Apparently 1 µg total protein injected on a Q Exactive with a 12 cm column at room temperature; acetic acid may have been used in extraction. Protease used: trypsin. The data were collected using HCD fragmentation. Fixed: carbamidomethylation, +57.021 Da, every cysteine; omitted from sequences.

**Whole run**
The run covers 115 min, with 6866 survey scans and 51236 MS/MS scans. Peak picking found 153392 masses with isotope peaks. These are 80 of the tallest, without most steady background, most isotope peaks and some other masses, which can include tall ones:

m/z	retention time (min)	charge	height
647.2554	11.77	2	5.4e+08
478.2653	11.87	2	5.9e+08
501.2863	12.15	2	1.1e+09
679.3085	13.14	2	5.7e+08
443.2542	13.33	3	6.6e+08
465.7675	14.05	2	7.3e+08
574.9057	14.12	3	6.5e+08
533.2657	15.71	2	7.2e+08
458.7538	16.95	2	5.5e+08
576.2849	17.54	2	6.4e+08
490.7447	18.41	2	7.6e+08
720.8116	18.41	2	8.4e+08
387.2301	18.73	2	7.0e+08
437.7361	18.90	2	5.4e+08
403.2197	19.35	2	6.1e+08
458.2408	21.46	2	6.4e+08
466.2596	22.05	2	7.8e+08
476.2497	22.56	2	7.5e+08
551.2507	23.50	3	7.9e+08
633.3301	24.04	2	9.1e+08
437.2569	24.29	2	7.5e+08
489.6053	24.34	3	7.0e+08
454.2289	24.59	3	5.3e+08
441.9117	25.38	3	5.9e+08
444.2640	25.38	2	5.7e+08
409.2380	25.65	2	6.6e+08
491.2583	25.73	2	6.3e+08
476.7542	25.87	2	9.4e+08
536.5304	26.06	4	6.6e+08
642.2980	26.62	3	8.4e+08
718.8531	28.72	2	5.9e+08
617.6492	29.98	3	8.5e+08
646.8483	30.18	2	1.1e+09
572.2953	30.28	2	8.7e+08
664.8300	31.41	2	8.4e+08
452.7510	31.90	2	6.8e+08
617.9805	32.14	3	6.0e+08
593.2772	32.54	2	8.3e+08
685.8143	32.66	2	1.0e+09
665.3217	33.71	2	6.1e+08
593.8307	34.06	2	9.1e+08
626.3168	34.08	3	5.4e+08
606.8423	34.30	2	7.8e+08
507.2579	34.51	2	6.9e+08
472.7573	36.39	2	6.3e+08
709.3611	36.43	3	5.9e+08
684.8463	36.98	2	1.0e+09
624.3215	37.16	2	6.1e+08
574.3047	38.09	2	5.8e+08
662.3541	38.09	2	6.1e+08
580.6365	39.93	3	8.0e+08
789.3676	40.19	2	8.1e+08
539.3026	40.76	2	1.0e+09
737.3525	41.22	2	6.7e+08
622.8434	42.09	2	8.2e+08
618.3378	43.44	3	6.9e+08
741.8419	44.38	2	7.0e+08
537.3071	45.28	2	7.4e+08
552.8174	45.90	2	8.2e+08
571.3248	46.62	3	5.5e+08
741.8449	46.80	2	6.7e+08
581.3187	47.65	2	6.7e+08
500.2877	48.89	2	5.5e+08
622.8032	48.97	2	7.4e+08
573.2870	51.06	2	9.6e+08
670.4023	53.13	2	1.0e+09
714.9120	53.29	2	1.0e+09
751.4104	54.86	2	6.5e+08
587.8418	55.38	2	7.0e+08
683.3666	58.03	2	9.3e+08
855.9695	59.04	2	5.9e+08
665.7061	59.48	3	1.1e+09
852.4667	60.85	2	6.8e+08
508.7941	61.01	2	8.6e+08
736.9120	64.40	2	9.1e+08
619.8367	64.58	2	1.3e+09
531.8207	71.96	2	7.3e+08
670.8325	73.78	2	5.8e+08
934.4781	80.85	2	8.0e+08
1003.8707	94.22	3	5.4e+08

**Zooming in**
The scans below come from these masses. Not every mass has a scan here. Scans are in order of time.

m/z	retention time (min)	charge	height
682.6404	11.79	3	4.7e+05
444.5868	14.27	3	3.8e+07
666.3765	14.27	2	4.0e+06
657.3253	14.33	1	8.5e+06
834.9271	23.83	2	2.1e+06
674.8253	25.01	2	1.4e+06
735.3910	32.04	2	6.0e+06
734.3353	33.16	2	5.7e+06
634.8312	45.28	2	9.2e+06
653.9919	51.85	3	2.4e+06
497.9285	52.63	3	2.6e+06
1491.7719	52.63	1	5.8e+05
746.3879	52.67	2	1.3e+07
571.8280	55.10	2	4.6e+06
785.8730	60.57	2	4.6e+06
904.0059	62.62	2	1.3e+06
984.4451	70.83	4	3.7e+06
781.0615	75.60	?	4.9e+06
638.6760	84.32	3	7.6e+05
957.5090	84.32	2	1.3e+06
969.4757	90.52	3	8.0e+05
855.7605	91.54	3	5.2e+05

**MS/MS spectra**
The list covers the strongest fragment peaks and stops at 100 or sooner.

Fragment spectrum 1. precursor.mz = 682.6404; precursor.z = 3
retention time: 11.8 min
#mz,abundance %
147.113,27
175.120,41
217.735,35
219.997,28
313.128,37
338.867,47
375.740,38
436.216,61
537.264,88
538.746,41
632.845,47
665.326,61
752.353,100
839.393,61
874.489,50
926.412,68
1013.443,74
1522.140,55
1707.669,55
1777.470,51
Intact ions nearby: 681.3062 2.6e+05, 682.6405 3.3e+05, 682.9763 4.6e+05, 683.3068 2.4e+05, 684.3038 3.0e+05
Peptide call: KIDDMTNNTSSSSQTSSSR [good, 90%]
Explained peaks: {"175.120": "y1", "436.216": "y4", "537.264": "y5", "665.326": "y6", "752.353": "y7", "839.393": "y8", "926.412": "y9", "1013.443": "y10"}

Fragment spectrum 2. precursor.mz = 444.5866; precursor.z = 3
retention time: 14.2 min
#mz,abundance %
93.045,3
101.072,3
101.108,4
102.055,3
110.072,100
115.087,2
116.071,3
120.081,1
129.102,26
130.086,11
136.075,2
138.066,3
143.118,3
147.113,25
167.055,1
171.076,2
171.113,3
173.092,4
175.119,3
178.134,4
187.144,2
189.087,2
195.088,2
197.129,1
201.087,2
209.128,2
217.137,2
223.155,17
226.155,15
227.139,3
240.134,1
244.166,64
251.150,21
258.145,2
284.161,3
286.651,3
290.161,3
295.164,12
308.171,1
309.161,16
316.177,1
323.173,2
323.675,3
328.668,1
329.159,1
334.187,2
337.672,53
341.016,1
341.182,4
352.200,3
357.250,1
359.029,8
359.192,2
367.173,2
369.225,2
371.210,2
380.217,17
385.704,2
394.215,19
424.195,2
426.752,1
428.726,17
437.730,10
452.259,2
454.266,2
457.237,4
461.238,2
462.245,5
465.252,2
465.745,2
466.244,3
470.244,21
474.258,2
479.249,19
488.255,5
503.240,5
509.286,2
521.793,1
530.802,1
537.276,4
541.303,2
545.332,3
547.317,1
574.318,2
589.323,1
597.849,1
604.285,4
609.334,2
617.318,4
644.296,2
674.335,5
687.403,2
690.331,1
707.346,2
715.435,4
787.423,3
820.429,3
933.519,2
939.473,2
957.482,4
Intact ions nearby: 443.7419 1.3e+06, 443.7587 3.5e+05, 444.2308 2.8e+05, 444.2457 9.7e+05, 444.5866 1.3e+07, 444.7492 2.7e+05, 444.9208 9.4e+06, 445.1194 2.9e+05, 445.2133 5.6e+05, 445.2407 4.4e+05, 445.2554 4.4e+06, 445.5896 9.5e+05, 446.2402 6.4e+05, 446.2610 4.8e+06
Peptide call: HLTQHGISTIPK [firm, 99%]
Explained peaks: {"101.072": "Imm-Q", "101.108": "Imm-K", "110.072": "Imm-H", "129.102": "y1-H2O", "130.086": "y1-NH3", "143.118": "int(GI-CO)", "147.113": "y1", "171.076": "int(ST-H2O)", "171.113": "int(GI)", "189.087": "int(ST)", "195.088": "int(HG)", "223.155": "a2", "226.155": "y2-H2O", "227.139": "y2-NH3", "240.134": "int(GIS-H2O)", "244.166": "y2", "251.150": "b2", "258.145": "int(GIS)", "308.171": "int(HGI)", "309.161": "b5^2", "328.668": "b6-H2O^2", "329.159": "b6-NH3^2", "334.187": "b3-H2O", "337.672": "b6^2", "352.200": "b3", "357.250": "y3", "359.192": "int(GIST)", "367.173": "int(TQH)", "385.704": "b7-NH3^2", "394.215": "b7^2", "424.195": "int(TQHG)", "426.752": "y8^2", "428.726": "b8-H2O^2", "437.730": "b8^2", "462.245": "b4-H2O", "479.249": "b9-H2O^2", "488.255": "b9^2", "541.303": "y10^2", "545.332": "y5", "589.323": "a5", "597.849": "y11^2", "617.318": "b5", "674.335": "b6", "715.435": "y7", "787.423": "b7", "957.482": "b9-H2O"}

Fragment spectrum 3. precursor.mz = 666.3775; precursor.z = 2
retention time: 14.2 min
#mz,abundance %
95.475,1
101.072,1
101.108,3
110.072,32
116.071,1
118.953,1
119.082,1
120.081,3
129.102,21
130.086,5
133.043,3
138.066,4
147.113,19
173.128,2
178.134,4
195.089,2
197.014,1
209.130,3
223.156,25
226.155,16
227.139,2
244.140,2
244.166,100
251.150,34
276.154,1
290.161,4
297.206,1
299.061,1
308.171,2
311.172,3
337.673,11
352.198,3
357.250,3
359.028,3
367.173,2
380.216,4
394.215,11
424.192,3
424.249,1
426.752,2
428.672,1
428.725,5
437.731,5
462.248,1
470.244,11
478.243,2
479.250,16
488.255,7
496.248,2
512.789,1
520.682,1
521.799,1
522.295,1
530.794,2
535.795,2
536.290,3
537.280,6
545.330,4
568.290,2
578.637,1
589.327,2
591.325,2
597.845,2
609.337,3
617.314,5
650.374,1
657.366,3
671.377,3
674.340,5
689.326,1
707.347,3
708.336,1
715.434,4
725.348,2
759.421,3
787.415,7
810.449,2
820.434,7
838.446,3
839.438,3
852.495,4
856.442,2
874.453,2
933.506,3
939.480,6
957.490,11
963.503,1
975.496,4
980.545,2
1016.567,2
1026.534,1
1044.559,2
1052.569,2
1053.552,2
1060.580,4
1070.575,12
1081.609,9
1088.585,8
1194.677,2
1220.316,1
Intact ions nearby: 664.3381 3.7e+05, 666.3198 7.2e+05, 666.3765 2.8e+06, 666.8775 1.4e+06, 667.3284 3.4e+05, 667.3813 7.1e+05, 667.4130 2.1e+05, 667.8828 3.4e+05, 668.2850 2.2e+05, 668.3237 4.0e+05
The same neutral mass as scan 2, at another charge and at about the same time. The peaks in common include that scan's b9^2, y1, y2, y3, y5, y7, y8^2 and y11^2.
Peptide call: HLTQHGISTIPK [firm, 99%]
Explained peaks: {"101.072": "Imm-Q", "101.108": "Imm-K", "110.072": "Imm-H", "129.102": "y1-H2O", "130.086": "y1-NH3", "147.113": "y1", "195.089": "int(HG)", "223.156": "a2", "226.155": "y2-H2O", "227.139": "y2-NH3", "244.166": "y2", "251.150": "b2", "308.171": "int(HGI)", "337.673": "b6^2", "352.198": "b3", "357.250": "y3", "367.173": "int(TQH)", "394.215": "b7^2", "424.192": "int(TQHG)", "426.752": "y8^2", "428.725": "b8-H2O^2", "437.731": "b8^2", "462.248": "b4-H2O", "479.250": "b9-H2O^2", "488.255": "b9^2", "535.795": "b10-H2O^2", "545.330": "y5", "589.327": "y11-NH3^2", "597.845": "y11^2", "617.314": "b5", "657.366": "prec-H2O^2", "674.340": "b6", "715.434": "y7", "759.421": "a7", "787.415": "b7", "852.495": "y8", "856.442": "b8-H2O", "874.453": "b8", "957.490": "b9-H2O", "975.496": "b9", "980.545": "y9", "1070.575": "b10-H2O", "1081.609": "y10", "1088.585": "b10", "1194.677": "y11"}

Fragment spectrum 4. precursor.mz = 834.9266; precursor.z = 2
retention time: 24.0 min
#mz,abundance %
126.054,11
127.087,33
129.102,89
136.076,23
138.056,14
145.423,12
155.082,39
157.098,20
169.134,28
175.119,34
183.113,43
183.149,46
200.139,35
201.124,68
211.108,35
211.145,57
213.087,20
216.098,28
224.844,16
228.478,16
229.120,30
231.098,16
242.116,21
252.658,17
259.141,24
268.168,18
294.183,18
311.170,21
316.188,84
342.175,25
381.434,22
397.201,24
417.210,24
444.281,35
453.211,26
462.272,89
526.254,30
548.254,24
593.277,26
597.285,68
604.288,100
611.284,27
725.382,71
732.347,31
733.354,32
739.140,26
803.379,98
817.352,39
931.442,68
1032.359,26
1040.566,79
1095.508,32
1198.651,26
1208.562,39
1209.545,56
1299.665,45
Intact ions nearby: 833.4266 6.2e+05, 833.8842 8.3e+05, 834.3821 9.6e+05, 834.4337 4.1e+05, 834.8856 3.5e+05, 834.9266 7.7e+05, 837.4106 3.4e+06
Peptide call: GPSQTGTPVAEEAKPIS [good, 90%]
Explained peaks: {"127.087": "a2", "155.082": "b2", "201.124": "y2-H2O", "242.116": "b3", "268.168": "int(PVA)", "316.188": "y3", "444.281": "y4", "453.211": "b5-H2O", "526.254": "int(PVAEE)", "611.284": "b7-H2O", "1040.566": "y10", "1198.651": "y12", "1208.562": "b13-NH3", "1299.665": "y13"}

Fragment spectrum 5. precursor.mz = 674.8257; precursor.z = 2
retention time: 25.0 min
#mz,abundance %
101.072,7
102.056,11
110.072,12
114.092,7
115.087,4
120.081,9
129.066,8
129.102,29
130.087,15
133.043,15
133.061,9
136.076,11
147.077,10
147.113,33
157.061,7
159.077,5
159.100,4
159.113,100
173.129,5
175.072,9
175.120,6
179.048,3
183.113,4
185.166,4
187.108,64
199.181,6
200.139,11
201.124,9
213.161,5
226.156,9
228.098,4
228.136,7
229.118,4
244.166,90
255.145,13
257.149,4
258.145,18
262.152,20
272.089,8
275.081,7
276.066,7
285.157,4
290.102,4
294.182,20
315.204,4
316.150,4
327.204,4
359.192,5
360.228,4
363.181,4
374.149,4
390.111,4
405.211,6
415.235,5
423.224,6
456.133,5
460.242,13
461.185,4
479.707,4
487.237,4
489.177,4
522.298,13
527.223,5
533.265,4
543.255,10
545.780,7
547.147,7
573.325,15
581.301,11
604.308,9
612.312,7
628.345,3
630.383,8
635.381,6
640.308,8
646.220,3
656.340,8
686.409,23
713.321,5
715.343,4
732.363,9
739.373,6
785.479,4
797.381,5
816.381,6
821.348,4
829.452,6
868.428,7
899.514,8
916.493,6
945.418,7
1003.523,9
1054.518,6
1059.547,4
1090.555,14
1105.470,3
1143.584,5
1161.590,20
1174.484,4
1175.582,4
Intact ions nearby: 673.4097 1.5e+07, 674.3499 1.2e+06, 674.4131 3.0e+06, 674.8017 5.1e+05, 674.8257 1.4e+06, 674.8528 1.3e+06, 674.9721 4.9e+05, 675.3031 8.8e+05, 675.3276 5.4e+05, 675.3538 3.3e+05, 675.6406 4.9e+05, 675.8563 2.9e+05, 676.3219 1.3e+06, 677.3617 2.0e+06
Peptide call: SSDCNVIITDPK [firm, 99%]
Explained peaks: {"129.102": "y1-H2O", "130.087": "y1-NH3", "133.043": "Imm-C(cam)", "147.077": "a2", "147.113": "y1", "157.061": "b2-H2O", "175.072": "b2", "226.156": "y2-H2O", "244.166": "y2", "272.089": "b3-H2O", "290.102": "b3", "327.204": "int(NVI)", "359.192": "y3", "374.149": "int(CNV)", "390.111": "int(DCN)", "460.242": "y4", "487.237": "int(CNVI)", "489.177": "int(DCNV)", "547.147": "b5-NH3", "573.325": "y5", "646.220": "b6-NH3", "686.409": "y6", "785.479": "y7", "899.514": "y8", "1059.547": "y9", "1105.470": "b10"}

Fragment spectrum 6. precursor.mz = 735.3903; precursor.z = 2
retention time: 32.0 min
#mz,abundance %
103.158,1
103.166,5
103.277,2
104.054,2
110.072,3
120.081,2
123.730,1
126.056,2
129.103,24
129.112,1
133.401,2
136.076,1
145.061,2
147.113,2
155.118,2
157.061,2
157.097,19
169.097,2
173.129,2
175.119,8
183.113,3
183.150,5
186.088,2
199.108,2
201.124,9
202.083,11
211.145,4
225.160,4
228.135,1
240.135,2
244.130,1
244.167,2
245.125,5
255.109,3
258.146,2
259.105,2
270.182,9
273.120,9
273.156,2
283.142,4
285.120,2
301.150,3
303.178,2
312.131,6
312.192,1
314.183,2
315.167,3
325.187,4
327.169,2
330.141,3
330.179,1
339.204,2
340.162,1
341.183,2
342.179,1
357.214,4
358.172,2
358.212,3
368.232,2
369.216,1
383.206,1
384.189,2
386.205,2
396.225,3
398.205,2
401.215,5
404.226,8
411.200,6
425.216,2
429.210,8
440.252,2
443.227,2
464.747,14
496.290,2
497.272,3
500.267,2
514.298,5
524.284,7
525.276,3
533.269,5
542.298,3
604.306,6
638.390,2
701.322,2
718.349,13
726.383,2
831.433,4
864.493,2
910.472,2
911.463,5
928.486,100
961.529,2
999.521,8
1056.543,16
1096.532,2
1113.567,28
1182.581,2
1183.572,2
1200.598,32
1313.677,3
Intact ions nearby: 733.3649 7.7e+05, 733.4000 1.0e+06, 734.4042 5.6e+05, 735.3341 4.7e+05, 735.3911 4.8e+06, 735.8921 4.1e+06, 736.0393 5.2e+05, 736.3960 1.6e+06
Peptide call: GVLSGGAPLNAETQR [firm, 99%]
Explained peaks: {"129.103": "a2", "129.112": "Imm-R", "145.061": "int(SG)", "157.097": "b2", "169.097": "int(AP)", "173.129": "int(LS-CO)", "175.119": "y1", "183.113": "int(LS-H2O)", "183.150": "int(PL-CO)", "186.088": "int(NA)", "201.124": "int(LS)", "202.083": "int(SGG)", "211.145": "int(PL)", "228.135": "int(LN)", "240.135": "int(LSG-H2O)", "258.146": "int(LSG)", "270.182": "b3", "273.120": "int(SGGA)", "283.142": "int(GGAP)", "303.178": "y2", "315.167": "int(LSGG)", "325.187": "int(PLN)", "339.204": "b4-H2O", "357.214": "b4", "396.225": "b5-H2O", "404.226": "y3", "464.747": "y8^2", "500.267": "y9^2", "514.298": "a7", "524.284": "b7-H2O", "533.269": "y4", "542.298": "b7", "604.306": "y5", "701.322": "y6-NH3", "718.349": "y6", "726.383": "prec-H2O^2", "831.433": "y7", "910.472": "y8-H2O", "911.463": "y8-NH3", "928.486": "y8", "999.521": "y9", "1056.543": "y10", "1096.532": "y11-NH3", "1113.567": "y11", "1182.581": "y12-H2O", "1183.572": "y12-NH3", "1200.598": "y12", "1313.677": "y13"}

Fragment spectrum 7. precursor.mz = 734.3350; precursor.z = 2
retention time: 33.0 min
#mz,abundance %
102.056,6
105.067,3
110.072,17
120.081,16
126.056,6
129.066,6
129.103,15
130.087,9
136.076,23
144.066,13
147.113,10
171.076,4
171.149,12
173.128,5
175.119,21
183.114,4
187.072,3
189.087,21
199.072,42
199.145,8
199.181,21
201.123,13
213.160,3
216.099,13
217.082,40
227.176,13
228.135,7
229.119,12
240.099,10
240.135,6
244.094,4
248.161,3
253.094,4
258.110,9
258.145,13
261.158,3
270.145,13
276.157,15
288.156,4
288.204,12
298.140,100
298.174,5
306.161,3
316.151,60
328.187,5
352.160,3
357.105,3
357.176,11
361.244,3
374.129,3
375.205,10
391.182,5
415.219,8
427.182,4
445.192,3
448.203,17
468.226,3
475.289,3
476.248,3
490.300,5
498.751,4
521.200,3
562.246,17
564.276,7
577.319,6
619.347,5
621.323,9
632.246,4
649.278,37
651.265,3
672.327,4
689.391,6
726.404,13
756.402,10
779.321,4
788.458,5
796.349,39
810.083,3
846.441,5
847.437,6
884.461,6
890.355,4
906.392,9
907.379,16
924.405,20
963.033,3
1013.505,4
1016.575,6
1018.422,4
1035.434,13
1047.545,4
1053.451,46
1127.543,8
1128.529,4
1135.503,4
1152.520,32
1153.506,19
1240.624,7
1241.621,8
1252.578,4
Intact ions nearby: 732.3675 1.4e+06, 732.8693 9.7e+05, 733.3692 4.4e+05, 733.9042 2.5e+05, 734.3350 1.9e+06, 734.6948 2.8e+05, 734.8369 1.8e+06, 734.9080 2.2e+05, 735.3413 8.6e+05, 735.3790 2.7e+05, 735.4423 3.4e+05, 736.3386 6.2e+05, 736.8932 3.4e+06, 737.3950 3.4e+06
Peptide call: DTVVEQFSNGDEK [firm, 99%]
Explained peaks: {"102.056": "Imm-E", "120.081": "Imm-F", "129.103": "y1-H2O", "130.087": "y1-NH3", "147.113": "y1", "171.149": "int(VV-CO)", "173.128": "int(TV-CO)", "183.114": "int(TV-H2O)", "189.087": "a2", "199.072": "b2-H2O", "199.145": "int(VV)", "201.123": "int(TV)", "217.082": "b2", "229.119": "int(VE)", "240.099": "int(EQ-H2O)", "258.110": "int(EQ)", "258.145": "y2-H2O", "276.157": "y2", "288.156": "a3", "298.140": "b3-H2O", "316.151": "b3", "328.187": "int(VVE)", "357.176": "int(VEQ)", "374.129": "int(SNGD)", "391.182": "y3", "415.219": "b4", "448.203": "y4", "562.246": "y5", "632.246": "y6-NH3", "649.278": "y6", "672.327": "b6", "779.321": "y7-NH3", "796.349": "y7", "906.392": "y8-H2O", "907.379": "y8-NH3", "924.405": "y8", "1035.434": "y9-H2O", "1053.451": "y9", "1135.503": "y10-NH3", "1152.520": "y10"}

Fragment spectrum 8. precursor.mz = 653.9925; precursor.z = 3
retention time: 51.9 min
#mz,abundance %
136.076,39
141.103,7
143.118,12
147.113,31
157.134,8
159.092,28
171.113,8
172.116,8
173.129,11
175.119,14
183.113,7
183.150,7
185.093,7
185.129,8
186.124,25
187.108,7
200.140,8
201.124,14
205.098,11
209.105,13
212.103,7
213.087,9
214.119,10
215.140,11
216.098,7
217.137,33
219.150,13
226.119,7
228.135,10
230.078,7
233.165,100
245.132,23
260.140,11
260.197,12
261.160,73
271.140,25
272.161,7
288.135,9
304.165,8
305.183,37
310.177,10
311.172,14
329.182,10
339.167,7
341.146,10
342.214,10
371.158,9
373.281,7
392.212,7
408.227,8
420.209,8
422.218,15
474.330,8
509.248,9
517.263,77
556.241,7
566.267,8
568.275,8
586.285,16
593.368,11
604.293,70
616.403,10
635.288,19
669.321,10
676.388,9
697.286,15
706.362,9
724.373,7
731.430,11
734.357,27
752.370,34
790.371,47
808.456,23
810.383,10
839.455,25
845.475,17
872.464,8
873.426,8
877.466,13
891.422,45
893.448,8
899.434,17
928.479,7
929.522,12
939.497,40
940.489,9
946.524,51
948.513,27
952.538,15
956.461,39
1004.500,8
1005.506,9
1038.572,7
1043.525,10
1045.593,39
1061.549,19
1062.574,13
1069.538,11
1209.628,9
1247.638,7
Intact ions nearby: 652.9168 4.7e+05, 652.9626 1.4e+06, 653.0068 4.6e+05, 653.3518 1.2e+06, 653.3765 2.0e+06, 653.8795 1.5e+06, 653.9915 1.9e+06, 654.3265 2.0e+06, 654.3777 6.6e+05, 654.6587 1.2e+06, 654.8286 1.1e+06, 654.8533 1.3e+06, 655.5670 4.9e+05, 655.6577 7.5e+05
Peptide call: NVAHSGSVFGLTWSPDGTK [firm, 99%]
Explained peaks: {"147.113": "y1", "159.092": "Imm-W", "186.124": "a2", "214.119": "b2", "272.161": "int(GLT)", "304.165": "int(VFG)", "305.183": "y3", "371.158": "int(PDGT)", "420.209": "y4", "422.218": "b4", "509.248": "b5", "517.263": "y5", "566.267": "b6", "586.285": "y6-H2O", "604.293": "y6", "635.288": "b7-H2O", "724.373": "a8", "734.357": "b8-H2O", "752.370": "b8", "790.371": "y7", "891.422": "y8", "899.434": "b9", "956.461": "b10", "1004.500": "y9", "1005.506": "y9 isotope", "1043.525": "y10-H2O", "1069.538": "b11"}
Likely co-fragmented peptide: LFVTNDAATILK (2+), giving y2 260.197, b2 261.160, y3 373.281, y4 474.330, y6 616.403, y7 731.430, y8 845.475, y9 946.524, y10 1045.593

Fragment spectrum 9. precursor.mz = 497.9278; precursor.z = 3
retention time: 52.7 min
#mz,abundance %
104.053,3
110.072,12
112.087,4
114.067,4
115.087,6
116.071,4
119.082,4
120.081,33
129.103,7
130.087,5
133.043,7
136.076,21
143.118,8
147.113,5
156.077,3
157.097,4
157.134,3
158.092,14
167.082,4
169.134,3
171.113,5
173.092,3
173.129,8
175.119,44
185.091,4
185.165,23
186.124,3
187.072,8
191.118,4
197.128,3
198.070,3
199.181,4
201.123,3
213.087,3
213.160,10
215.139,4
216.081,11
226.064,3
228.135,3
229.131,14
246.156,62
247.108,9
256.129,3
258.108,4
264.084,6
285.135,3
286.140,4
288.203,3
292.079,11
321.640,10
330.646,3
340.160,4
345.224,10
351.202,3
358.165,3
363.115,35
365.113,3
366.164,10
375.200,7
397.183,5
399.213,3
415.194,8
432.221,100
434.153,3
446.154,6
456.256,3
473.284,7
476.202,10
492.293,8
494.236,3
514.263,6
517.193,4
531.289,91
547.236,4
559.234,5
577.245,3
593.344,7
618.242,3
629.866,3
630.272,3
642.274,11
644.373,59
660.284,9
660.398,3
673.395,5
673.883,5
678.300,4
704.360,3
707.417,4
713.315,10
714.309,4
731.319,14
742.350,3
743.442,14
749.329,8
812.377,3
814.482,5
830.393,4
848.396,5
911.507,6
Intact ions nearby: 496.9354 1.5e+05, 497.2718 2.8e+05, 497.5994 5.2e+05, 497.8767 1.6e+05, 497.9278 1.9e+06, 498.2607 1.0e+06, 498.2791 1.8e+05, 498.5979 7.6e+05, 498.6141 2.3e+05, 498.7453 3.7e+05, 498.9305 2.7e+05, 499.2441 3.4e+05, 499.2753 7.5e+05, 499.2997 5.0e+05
Peptide call: CMALTTAVLVGEAR [firm, 99%]
Explained peaks: {"104.053": "Imm-M", "112.087": "Imm-R-NH3", "129.103": "int(VG-CO)", "133.043": "a1", "143.118": "int(AV-CO)", "157.097": "int(VG)", "158.092": "y1-NH3", "171.113": "int(AV)", "173.092": "int(TA)", "175.119": "y1", "185.165": "int(VL-CO)", "187.072": "int(GE)", "197.128": "int(LT-H2O)", "213.160": "int(VL)", "215.139": "int(LT)", "229.131": "y2-NH3", "246.156": "y2", "258.108": "int(GEA)", "264.084": "a2", "286.140": "int(VGE)", "292.079": "b2", "363.115": "b3", "375.200": "y3", "415.194": "y4-NH3", "432.221": "y4", "476.202": "b4", "514.263": "y5-NH3", "531.289": "y5", "559.234": "b5-H2O", "577.245": "b5", "644.373": "y6", "660.284": "b6-H2O", "678.300": "b6", "731.319": "b7-H2O", "743.442": "y7", "749.329": "b7", "814.482": "y8", "830.393": "b8-H2O", "848.396": "b8"}

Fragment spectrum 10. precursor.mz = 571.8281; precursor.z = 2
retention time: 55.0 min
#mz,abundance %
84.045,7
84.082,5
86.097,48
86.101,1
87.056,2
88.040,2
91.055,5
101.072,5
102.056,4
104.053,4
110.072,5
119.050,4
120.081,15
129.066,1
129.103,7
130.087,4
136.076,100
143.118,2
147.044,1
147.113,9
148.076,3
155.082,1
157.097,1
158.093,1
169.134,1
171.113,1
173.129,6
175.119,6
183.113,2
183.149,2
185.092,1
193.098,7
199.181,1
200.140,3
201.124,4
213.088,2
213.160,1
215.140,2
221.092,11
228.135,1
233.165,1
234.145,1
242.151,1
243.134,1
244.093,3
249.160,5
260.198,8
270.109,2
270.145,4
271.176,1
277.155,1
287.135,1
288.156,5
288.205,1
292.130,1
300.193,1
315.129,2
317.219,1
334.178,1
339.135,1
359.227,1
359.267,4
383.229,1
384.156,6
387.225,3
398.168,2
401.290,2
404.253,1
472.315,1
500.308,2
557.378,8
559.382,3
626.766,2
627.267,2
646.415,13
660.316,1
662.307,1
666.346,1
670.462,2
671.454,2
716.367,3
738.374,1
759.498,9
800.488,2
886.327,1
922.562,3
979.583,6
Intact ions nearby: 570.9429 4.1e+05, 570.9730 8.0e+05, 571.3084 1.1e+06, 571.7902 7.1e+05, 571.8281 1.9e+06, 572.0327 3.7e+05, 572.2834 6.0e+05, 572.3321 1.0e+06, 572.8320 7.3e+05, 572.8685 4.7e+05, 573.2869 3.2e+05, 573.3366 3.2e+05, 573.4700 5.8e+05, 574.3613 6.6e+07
Peptide call: YGYLSSLVLK [firm, 99%]
Explained peaks: {"84.082": "Imm-K-NH3", "86.097": "Imm-L/I", "129.103": "y1-H2O", "130.087": "y1-NH3", "136.076": "Imm-Y", "147.113": "y1", "173.129": "int(LS-CO)", "183.113": "int(LS-H2O)", "193.098": "a2", "201.124": "int(LS)", "213.160": "int(LV)", "221.092": "b2", "249.160": "int(YL-CO)", "260.198": "y2", "270.145": "int(LSS-H2O)", "277.155": "int(YL)", "288.156": "int(LSS)", "300.193": "int(SLV)", "334.178": "int(GYL)", "359.267": "y3", "384.156": "b3", "387.225": "int(SSLV)", "559.382": "y5", "646.415": "y6", "759.498": "y7", "922.562": "y8", "979.583": "y9"}

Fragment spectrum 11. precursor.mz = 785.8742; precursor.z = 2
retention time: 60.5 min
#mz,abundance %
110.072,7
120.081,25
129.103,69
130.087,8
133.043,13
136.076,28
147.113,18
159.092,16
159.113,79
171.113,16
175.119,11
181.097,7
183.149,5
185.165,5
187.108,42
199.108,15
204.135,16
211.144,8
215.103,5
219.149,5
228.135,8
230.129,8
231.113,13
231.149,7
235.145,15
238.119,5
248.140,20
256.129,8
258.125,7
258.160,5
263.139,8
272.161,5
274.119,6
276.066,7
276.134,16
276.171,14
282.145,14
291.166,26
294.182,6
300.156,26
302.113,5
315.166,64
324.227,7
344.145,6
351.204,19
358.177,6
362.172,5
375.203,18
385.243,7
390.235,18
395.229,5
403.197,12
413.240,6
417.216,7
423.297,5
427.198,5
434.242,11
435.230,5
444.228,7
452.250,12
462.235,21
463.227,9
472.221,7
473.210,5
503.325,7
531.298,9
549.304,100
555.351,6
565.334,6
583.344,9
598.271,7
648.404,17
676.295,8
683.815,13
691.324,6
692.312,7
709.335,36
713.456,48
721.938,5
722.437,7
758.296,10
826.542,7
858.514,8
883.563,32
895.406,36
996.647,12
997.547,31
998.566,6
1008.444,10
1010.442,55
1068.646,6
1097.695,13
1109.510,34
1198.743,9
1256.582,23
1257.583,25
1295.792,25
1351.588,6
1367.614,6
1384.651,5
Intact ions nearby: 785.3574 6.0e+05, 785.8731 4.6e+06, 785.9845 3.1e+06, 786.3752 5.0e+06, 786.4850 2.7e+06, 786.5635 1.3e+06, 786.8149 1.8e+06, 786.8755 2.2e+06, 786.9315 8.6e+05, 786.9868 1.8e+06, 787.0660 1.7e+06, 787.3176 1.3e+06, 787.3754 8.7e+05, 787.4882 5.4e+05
Peptide call: SVQFVDWCPTGFK [firm, 99%]
Explained peaks: {"120.081": "Imm-F", "129.103": "y1-H2O", "130.087": "y1-NH3", "133.043": "Imm-C(cam)", "147.113": "y1", "159.092": "Imm-W", "159.113": "a2", "171.113": "int(PT-CO)", "181.097": "int(PT-H2O)", "187.108": "b2", "199.108": "int(PT)", "215.103": "int(VD)", "228.135": "int(VQ)", "238.119": "int(PTG-H2O)", "248.140": "int(QF-CO)", "256.129": "int(PTG)", "274.119": "int(DW-CO)", "276.134": "int(QF)", "294.182": "y2", "302.113": "int(DW)", "315.166": "b3", "351.204": "y3", "362.172": "int(FVD)", "375.203": "int(VQF)", "403.197": "int(PTGF)", "434.242": "y4-H2O", "444.228": "b4-H2O", "452.250": "y4", "462.235": "b4", "531.298": "y5-H2O", "549.304": "y5", "683.815": "y11-H2O^2", "691.324": "y6-H2O", "692.312": "y6-NH3", "709.335": "y6", "895.406": "y7", "1010.442": "y8", "1109.510": "y9", "1256.582": "y10", "1257.583": "y10 isotope", "1367.614": "y11-NH3"}
Likely co-fragmented peptide: KFPTTLGLPLIVSGK (2+), giving y2 204.135, b2 276.171, y3 291.166, y4 390.235, y7 713.456, y8 826.542, b8 858.514, y9 883.563, y10 996.647, b10 1068.646, y11 1097.695, y12 1198.743, y13 1295.792

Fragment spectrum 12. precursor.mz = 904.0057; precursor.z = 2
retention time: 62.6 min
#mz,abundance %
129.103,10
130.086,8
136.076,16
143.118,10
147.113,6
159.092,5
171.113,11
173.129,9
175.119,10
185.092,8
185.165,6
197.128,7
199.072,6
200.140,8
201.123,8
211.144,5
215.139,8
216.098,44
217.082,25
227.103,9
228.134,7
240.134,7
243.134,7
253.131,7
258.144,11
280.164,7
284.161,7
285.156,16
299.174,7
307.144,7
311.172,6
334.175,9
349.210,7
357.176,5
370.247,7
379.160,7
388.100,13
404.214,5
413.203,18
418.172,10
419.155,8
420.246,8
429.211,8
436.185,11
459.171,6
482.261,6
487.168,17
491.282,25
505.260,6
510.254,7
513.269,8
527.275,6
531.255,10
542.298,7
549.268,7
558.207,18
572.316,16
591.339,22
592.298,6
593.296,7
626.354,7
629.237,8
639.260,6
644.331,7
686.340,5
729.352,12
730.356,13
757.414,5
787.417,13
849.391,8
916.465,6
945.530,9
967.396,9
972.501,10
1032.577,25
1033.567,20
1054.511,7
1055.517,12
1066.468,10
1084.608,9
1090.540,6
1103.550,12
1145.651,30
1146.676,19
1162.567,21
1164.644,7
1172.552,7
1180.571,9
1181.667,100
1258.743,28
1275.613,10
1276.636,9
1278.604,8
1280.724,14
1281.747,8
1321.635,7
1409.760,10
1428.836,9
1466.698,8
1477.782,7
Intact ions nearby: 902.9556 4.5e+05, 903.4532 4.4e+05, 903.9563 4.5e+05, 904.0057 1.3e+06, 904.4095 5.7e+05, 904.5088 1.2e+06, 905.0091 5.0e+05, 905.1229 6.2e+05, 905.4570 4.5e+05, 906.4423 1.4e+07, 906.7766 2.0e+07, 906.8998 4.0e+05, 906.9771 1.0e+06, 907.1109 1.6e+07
Peptide call: SQYGILLSNNLIAATTK [firm, 99%]
Explained peaks: {"129.103": "y1-H2O", "130.086": "y1-NH3", "136.076": "Imm-Y", "147.113": "y1", "199.072": "b2-NH3", "216.098": "b2", "334.175": "int(YGI)", "349.210": "y3", "379.160": "b3", "418.172": "b4-H2O", "419.155": "b4-NH3", "420.246": "y4", "429.211": "int(LSNN)", "436.185": "b4", "491.282": "y5", "531.255": "b5-H2O", "549.268": "b5", "644.331": "b6-H2O", "757.414": "b7-H2O", "945.530": "y9", "1032.577": "y10", "1090.540": "b10", "1145.651": "y11", "1258.743": "y12", "1428.836": "y14"}
Likely co-fragmented peptide: SEITVNAQLEQSTEQK (2+), giving b2 217.082, y3 404.214, y4 505.260, y5 592.298, y7 849.391, y11 1275.613

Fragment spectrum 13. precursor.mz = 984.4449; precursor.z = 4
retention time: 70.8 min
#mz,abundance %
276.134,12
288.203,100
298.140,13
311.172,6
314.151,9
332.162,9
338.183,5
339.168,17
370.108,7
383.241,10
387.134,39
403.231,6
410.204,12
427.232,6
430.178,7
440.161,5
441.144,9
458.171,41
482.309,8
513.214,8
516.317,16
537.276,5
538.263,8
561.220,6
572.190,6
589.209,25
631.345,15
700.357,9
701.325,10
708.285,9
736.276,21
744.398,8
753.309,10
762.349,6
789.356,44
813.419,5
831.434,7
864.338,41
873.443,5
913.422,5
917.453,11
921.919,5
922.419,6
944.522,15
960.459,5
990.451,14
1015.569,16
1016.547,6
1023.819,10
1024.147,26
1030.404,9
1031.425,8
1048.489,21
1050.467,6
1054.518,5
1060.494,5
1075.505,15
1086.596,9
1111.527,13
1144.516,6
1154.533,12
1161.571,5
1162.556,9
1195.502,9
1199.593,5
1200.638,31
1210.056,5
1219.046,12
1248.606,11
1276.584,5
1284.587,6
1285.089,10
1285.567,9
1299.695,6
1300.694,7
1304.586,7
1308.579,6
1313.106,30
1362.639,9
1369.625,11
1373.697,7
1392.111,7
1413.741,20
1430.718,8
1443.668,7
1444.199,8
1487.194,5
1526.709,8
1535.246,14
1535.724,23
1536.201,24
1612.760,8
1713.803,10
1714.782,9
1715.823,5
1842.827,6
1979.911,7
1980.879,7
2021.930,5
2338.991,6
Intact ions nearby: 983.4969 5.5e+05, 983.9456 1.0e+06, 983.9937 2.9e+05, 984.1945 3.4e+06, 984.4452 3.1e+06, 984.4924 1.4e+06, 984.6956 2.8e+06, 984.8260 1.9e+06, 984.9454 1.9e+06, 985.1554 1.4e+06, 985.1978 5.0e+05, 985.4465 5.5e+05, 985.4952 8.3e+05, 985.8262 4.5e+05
Peptide call: CPEAMFQPSFLGMESAGIHETSYNSIMKCDIDIR [good, 90%]
Explained peaks: {"288.203": "y2", "298.140": "int(PEA)", "314.151": "int(PSF-H2O)", "332.162": "int(PSF)", "387.134": "b3", "403.231": "y3", "430.178": "a4", "440.161": "b4-H2O", "458.171": "b4", "516.317": "y4", "561.220": "a5", "589.209": "b5", "631.345": "y5", "708.285": "a6", "736.276": "b6", "864.338": "b7", "1030.404": "b9-H2O", "1195.502": "b10", "1276.584": "y22-H2O^2", "1285.567": "y22^2", "1308.579": "b11", "1444.199": "y25^2", "1536.201": "y27^2", "1715.823": "y14"}
Likely co-fragmented peptide: QQVAQYLSDEYNVNVNAASLFDVHVK (3+), giving y3 383.241, b4 427.232, y4 482.309, b7 831.434, y8 944.522, y10 1086.596, y11 1200.638

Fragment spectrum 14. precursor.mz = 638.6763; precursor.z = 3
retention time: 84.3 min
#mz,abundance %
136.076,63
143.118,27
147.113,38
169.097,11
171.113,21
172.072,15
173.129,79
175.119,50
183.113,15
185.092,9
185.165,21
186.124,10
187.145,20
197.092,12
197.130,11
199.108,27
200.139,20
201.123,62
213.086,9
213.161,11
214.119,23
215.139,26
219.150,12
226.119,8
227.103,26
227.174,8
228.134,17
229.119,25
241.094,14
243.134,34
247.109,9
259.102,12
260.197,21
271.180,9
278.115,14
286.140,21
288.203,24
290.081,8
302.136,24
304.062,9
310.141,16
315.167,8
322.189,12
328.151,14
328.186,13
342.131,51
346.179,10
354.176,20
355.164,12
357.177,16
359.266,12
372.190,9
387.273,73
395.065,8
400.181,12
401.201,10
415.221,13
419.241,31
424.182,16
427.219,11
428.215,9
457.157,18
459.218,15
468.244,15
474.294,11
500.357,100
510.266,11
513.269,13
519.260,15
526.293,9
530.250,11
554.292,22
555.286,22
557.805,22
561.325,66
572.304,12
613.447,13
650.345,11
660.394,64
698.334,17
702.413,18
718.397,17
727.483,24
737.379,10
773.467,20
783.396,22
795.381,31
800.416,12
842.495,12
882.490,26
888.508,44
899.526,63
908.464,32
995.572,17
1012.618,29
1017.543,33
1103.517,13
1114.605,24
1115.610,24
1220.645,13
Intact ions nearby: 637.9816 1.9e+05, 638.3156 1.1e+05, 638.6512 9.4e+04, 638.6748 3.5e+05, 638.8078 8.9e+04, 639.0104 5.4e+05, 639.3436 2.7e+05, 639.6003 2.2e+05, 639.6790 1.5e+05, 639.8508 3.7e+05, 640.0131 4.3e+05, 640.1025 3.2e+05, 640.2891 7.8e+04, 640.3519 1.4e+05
Peptide call: TVGNSLLDPEDLVSDVLK [firm, 99%]
Explained peaks: {"147.113": "y1", "173.129": "a2", "183.113": "b2-H2O", "201.123": "b2", "241.094": "int(GNS-H2O)", "259.102": "int(GNS)", "260.197": "y2", "302.136": "int(VSD)", "315.167": "int(NSL)", "322.189": "y6-NH3^2", "328.186": "int(DLV)", "342.131": "int(DPE)", "354.176": "b4-H2O", "355.164": "b4-NH3", "359.266": "y3", "372.190": "b4", "401.201": "int(VSDV)", "415.221": "int(DLVS)", "457.157": "int(DPED)", "459.218": "b5", "474.294": "y4", "554.292": "b6-H2O", "557.805": "y10^2", "561.325": "y5", "572.304": "b6", "660.394": "y6", "773.467": "y7", "783.396": "b8-NH3", "800.416": "b8", "888.508": "y8", "1017.543": "y9", "1114.605": "y10", "1115.610": "y10 isotope"}
Likely co-fragmented peptide: VNPTELEQYNIEILGDNLIVIR (4+), giving y1 175.119, b2 214.119, y2 288.203, y3 387.273, y4 500.357, y6 727.483, y8 899.526, y9 1012.618

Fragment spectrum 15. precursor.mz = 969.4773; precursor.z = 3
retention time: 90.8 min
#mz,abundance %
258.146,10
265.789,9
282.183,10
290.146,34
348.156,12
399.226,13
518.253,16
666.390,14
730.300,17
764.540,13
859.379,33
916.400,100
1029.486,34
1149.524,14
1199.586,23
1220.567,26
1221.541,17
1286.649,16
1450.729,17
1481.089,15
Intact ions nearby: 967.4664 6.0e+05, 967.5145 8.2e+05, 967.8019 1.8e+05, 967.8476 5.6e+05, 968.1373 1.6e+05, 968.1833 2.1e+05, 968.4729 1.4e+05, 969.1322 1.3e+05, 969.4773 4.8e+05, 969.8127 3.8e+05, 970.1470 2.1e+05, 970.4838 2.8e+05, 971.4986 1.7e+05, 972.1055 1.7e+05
Peptide call: MKPALADVVCEIYESGLLGPEDLDDR with an M+1 precursor [tentative, 60%]
Explained peaks: {"258.146": "int(SGL)", "282.183": "int(PAL)", "290.146": "y2", "399.226": "int(LADV)", "518.253": "y4", "859.379": "y7", "916.400": "y8", "1029.486": "y9", "1199.586": "y11"}

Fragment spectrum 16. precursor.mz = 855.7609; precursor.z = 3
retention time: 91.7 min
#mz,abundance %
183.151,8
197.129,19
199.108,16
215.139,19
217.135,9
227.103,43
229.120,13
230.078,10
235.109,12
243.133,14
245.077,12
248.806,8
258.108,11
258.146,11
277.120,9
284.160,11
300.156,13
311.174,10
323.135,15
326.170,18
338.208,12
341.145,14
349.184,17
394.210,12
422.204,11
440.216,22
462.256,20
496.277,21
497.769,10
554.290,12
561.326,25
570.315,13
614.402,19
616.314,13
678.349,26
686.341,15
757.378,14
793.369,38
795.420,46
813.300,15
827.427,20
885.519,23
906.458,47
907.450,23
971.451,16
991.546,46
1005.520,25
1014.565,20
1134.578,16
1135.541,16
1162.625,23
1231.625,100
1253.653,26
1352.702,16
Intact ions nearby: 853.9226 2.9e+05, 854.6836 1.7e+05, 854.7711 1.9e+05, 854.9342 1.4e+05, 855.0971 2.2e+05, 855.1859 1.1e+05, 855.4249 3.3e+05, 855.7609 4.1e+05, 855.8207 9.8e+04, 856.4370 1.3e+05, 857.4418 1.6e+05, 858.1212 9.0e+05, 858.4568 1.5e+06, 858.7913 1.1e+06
Peptide call: ELIADWQDVYVPEVIDELSSSR with an M+2 precursor [good, 90%]
Explained peaks: {"215.139": "a2", "243.133": "b2", "300.156": "int(IAD)", "326.170": "int(VPE)", "338.208": "b3-H2O", "349.184": "y3", "616.314": "y11^2", "678.349": "y6", "793.369": "y7", "906.458": "y8", "971.451": "b8", "1005.520": "y9", "1134.578": "y10", "1231.625": "y11"}

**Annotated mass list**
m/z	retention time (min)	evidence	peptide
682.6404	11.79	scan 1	KIDDMTNNTSSSSQTSSSR
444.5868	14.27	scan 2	HLTQHGISTIPK
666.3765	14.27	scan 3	HLTQHGISTIPK
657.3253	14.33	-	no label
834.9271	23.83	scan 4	GPSQTGTPVAEEAKPIS
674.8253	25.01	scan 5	SSDCNVIITDPK
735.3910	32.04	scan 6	GVLSGGAPLNAETQR
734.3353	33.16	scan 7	DTVVEQFSNGDEK
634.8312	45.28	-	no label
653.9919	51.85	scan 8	NVAHSGSVFGLTWSPDGTK
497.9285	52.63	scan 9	CMALTTAVLVGEAR
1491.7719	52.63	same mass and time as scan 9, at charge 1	CMALTTAVLVGEAR
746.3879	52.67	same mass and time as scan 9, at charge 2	CMALTTAVLVGEAR
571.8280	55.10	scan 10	YGYLSSLVLK
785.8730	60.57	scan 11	SVQFVDWCPTGFK
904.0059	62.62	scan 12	SQYGILLSNNLIAATTK
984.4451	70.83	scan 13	CPEAMFQPSFLGMESAGIHETSYNSIMKCDIDIR
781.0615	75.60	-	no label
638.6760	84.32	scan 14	TVGNSLLDPEDLVSDVLK
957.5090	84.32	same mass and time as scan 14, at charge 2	TVGNSLLDPEDLVSDVLK
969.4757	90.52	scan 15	MKPALADVVCEIYESGLLGPEDLDDR with an M+1 precursor (uncertain)
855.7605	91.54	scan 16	ELIADWQDVYVPEVIDELSSSR with an M+2 precursor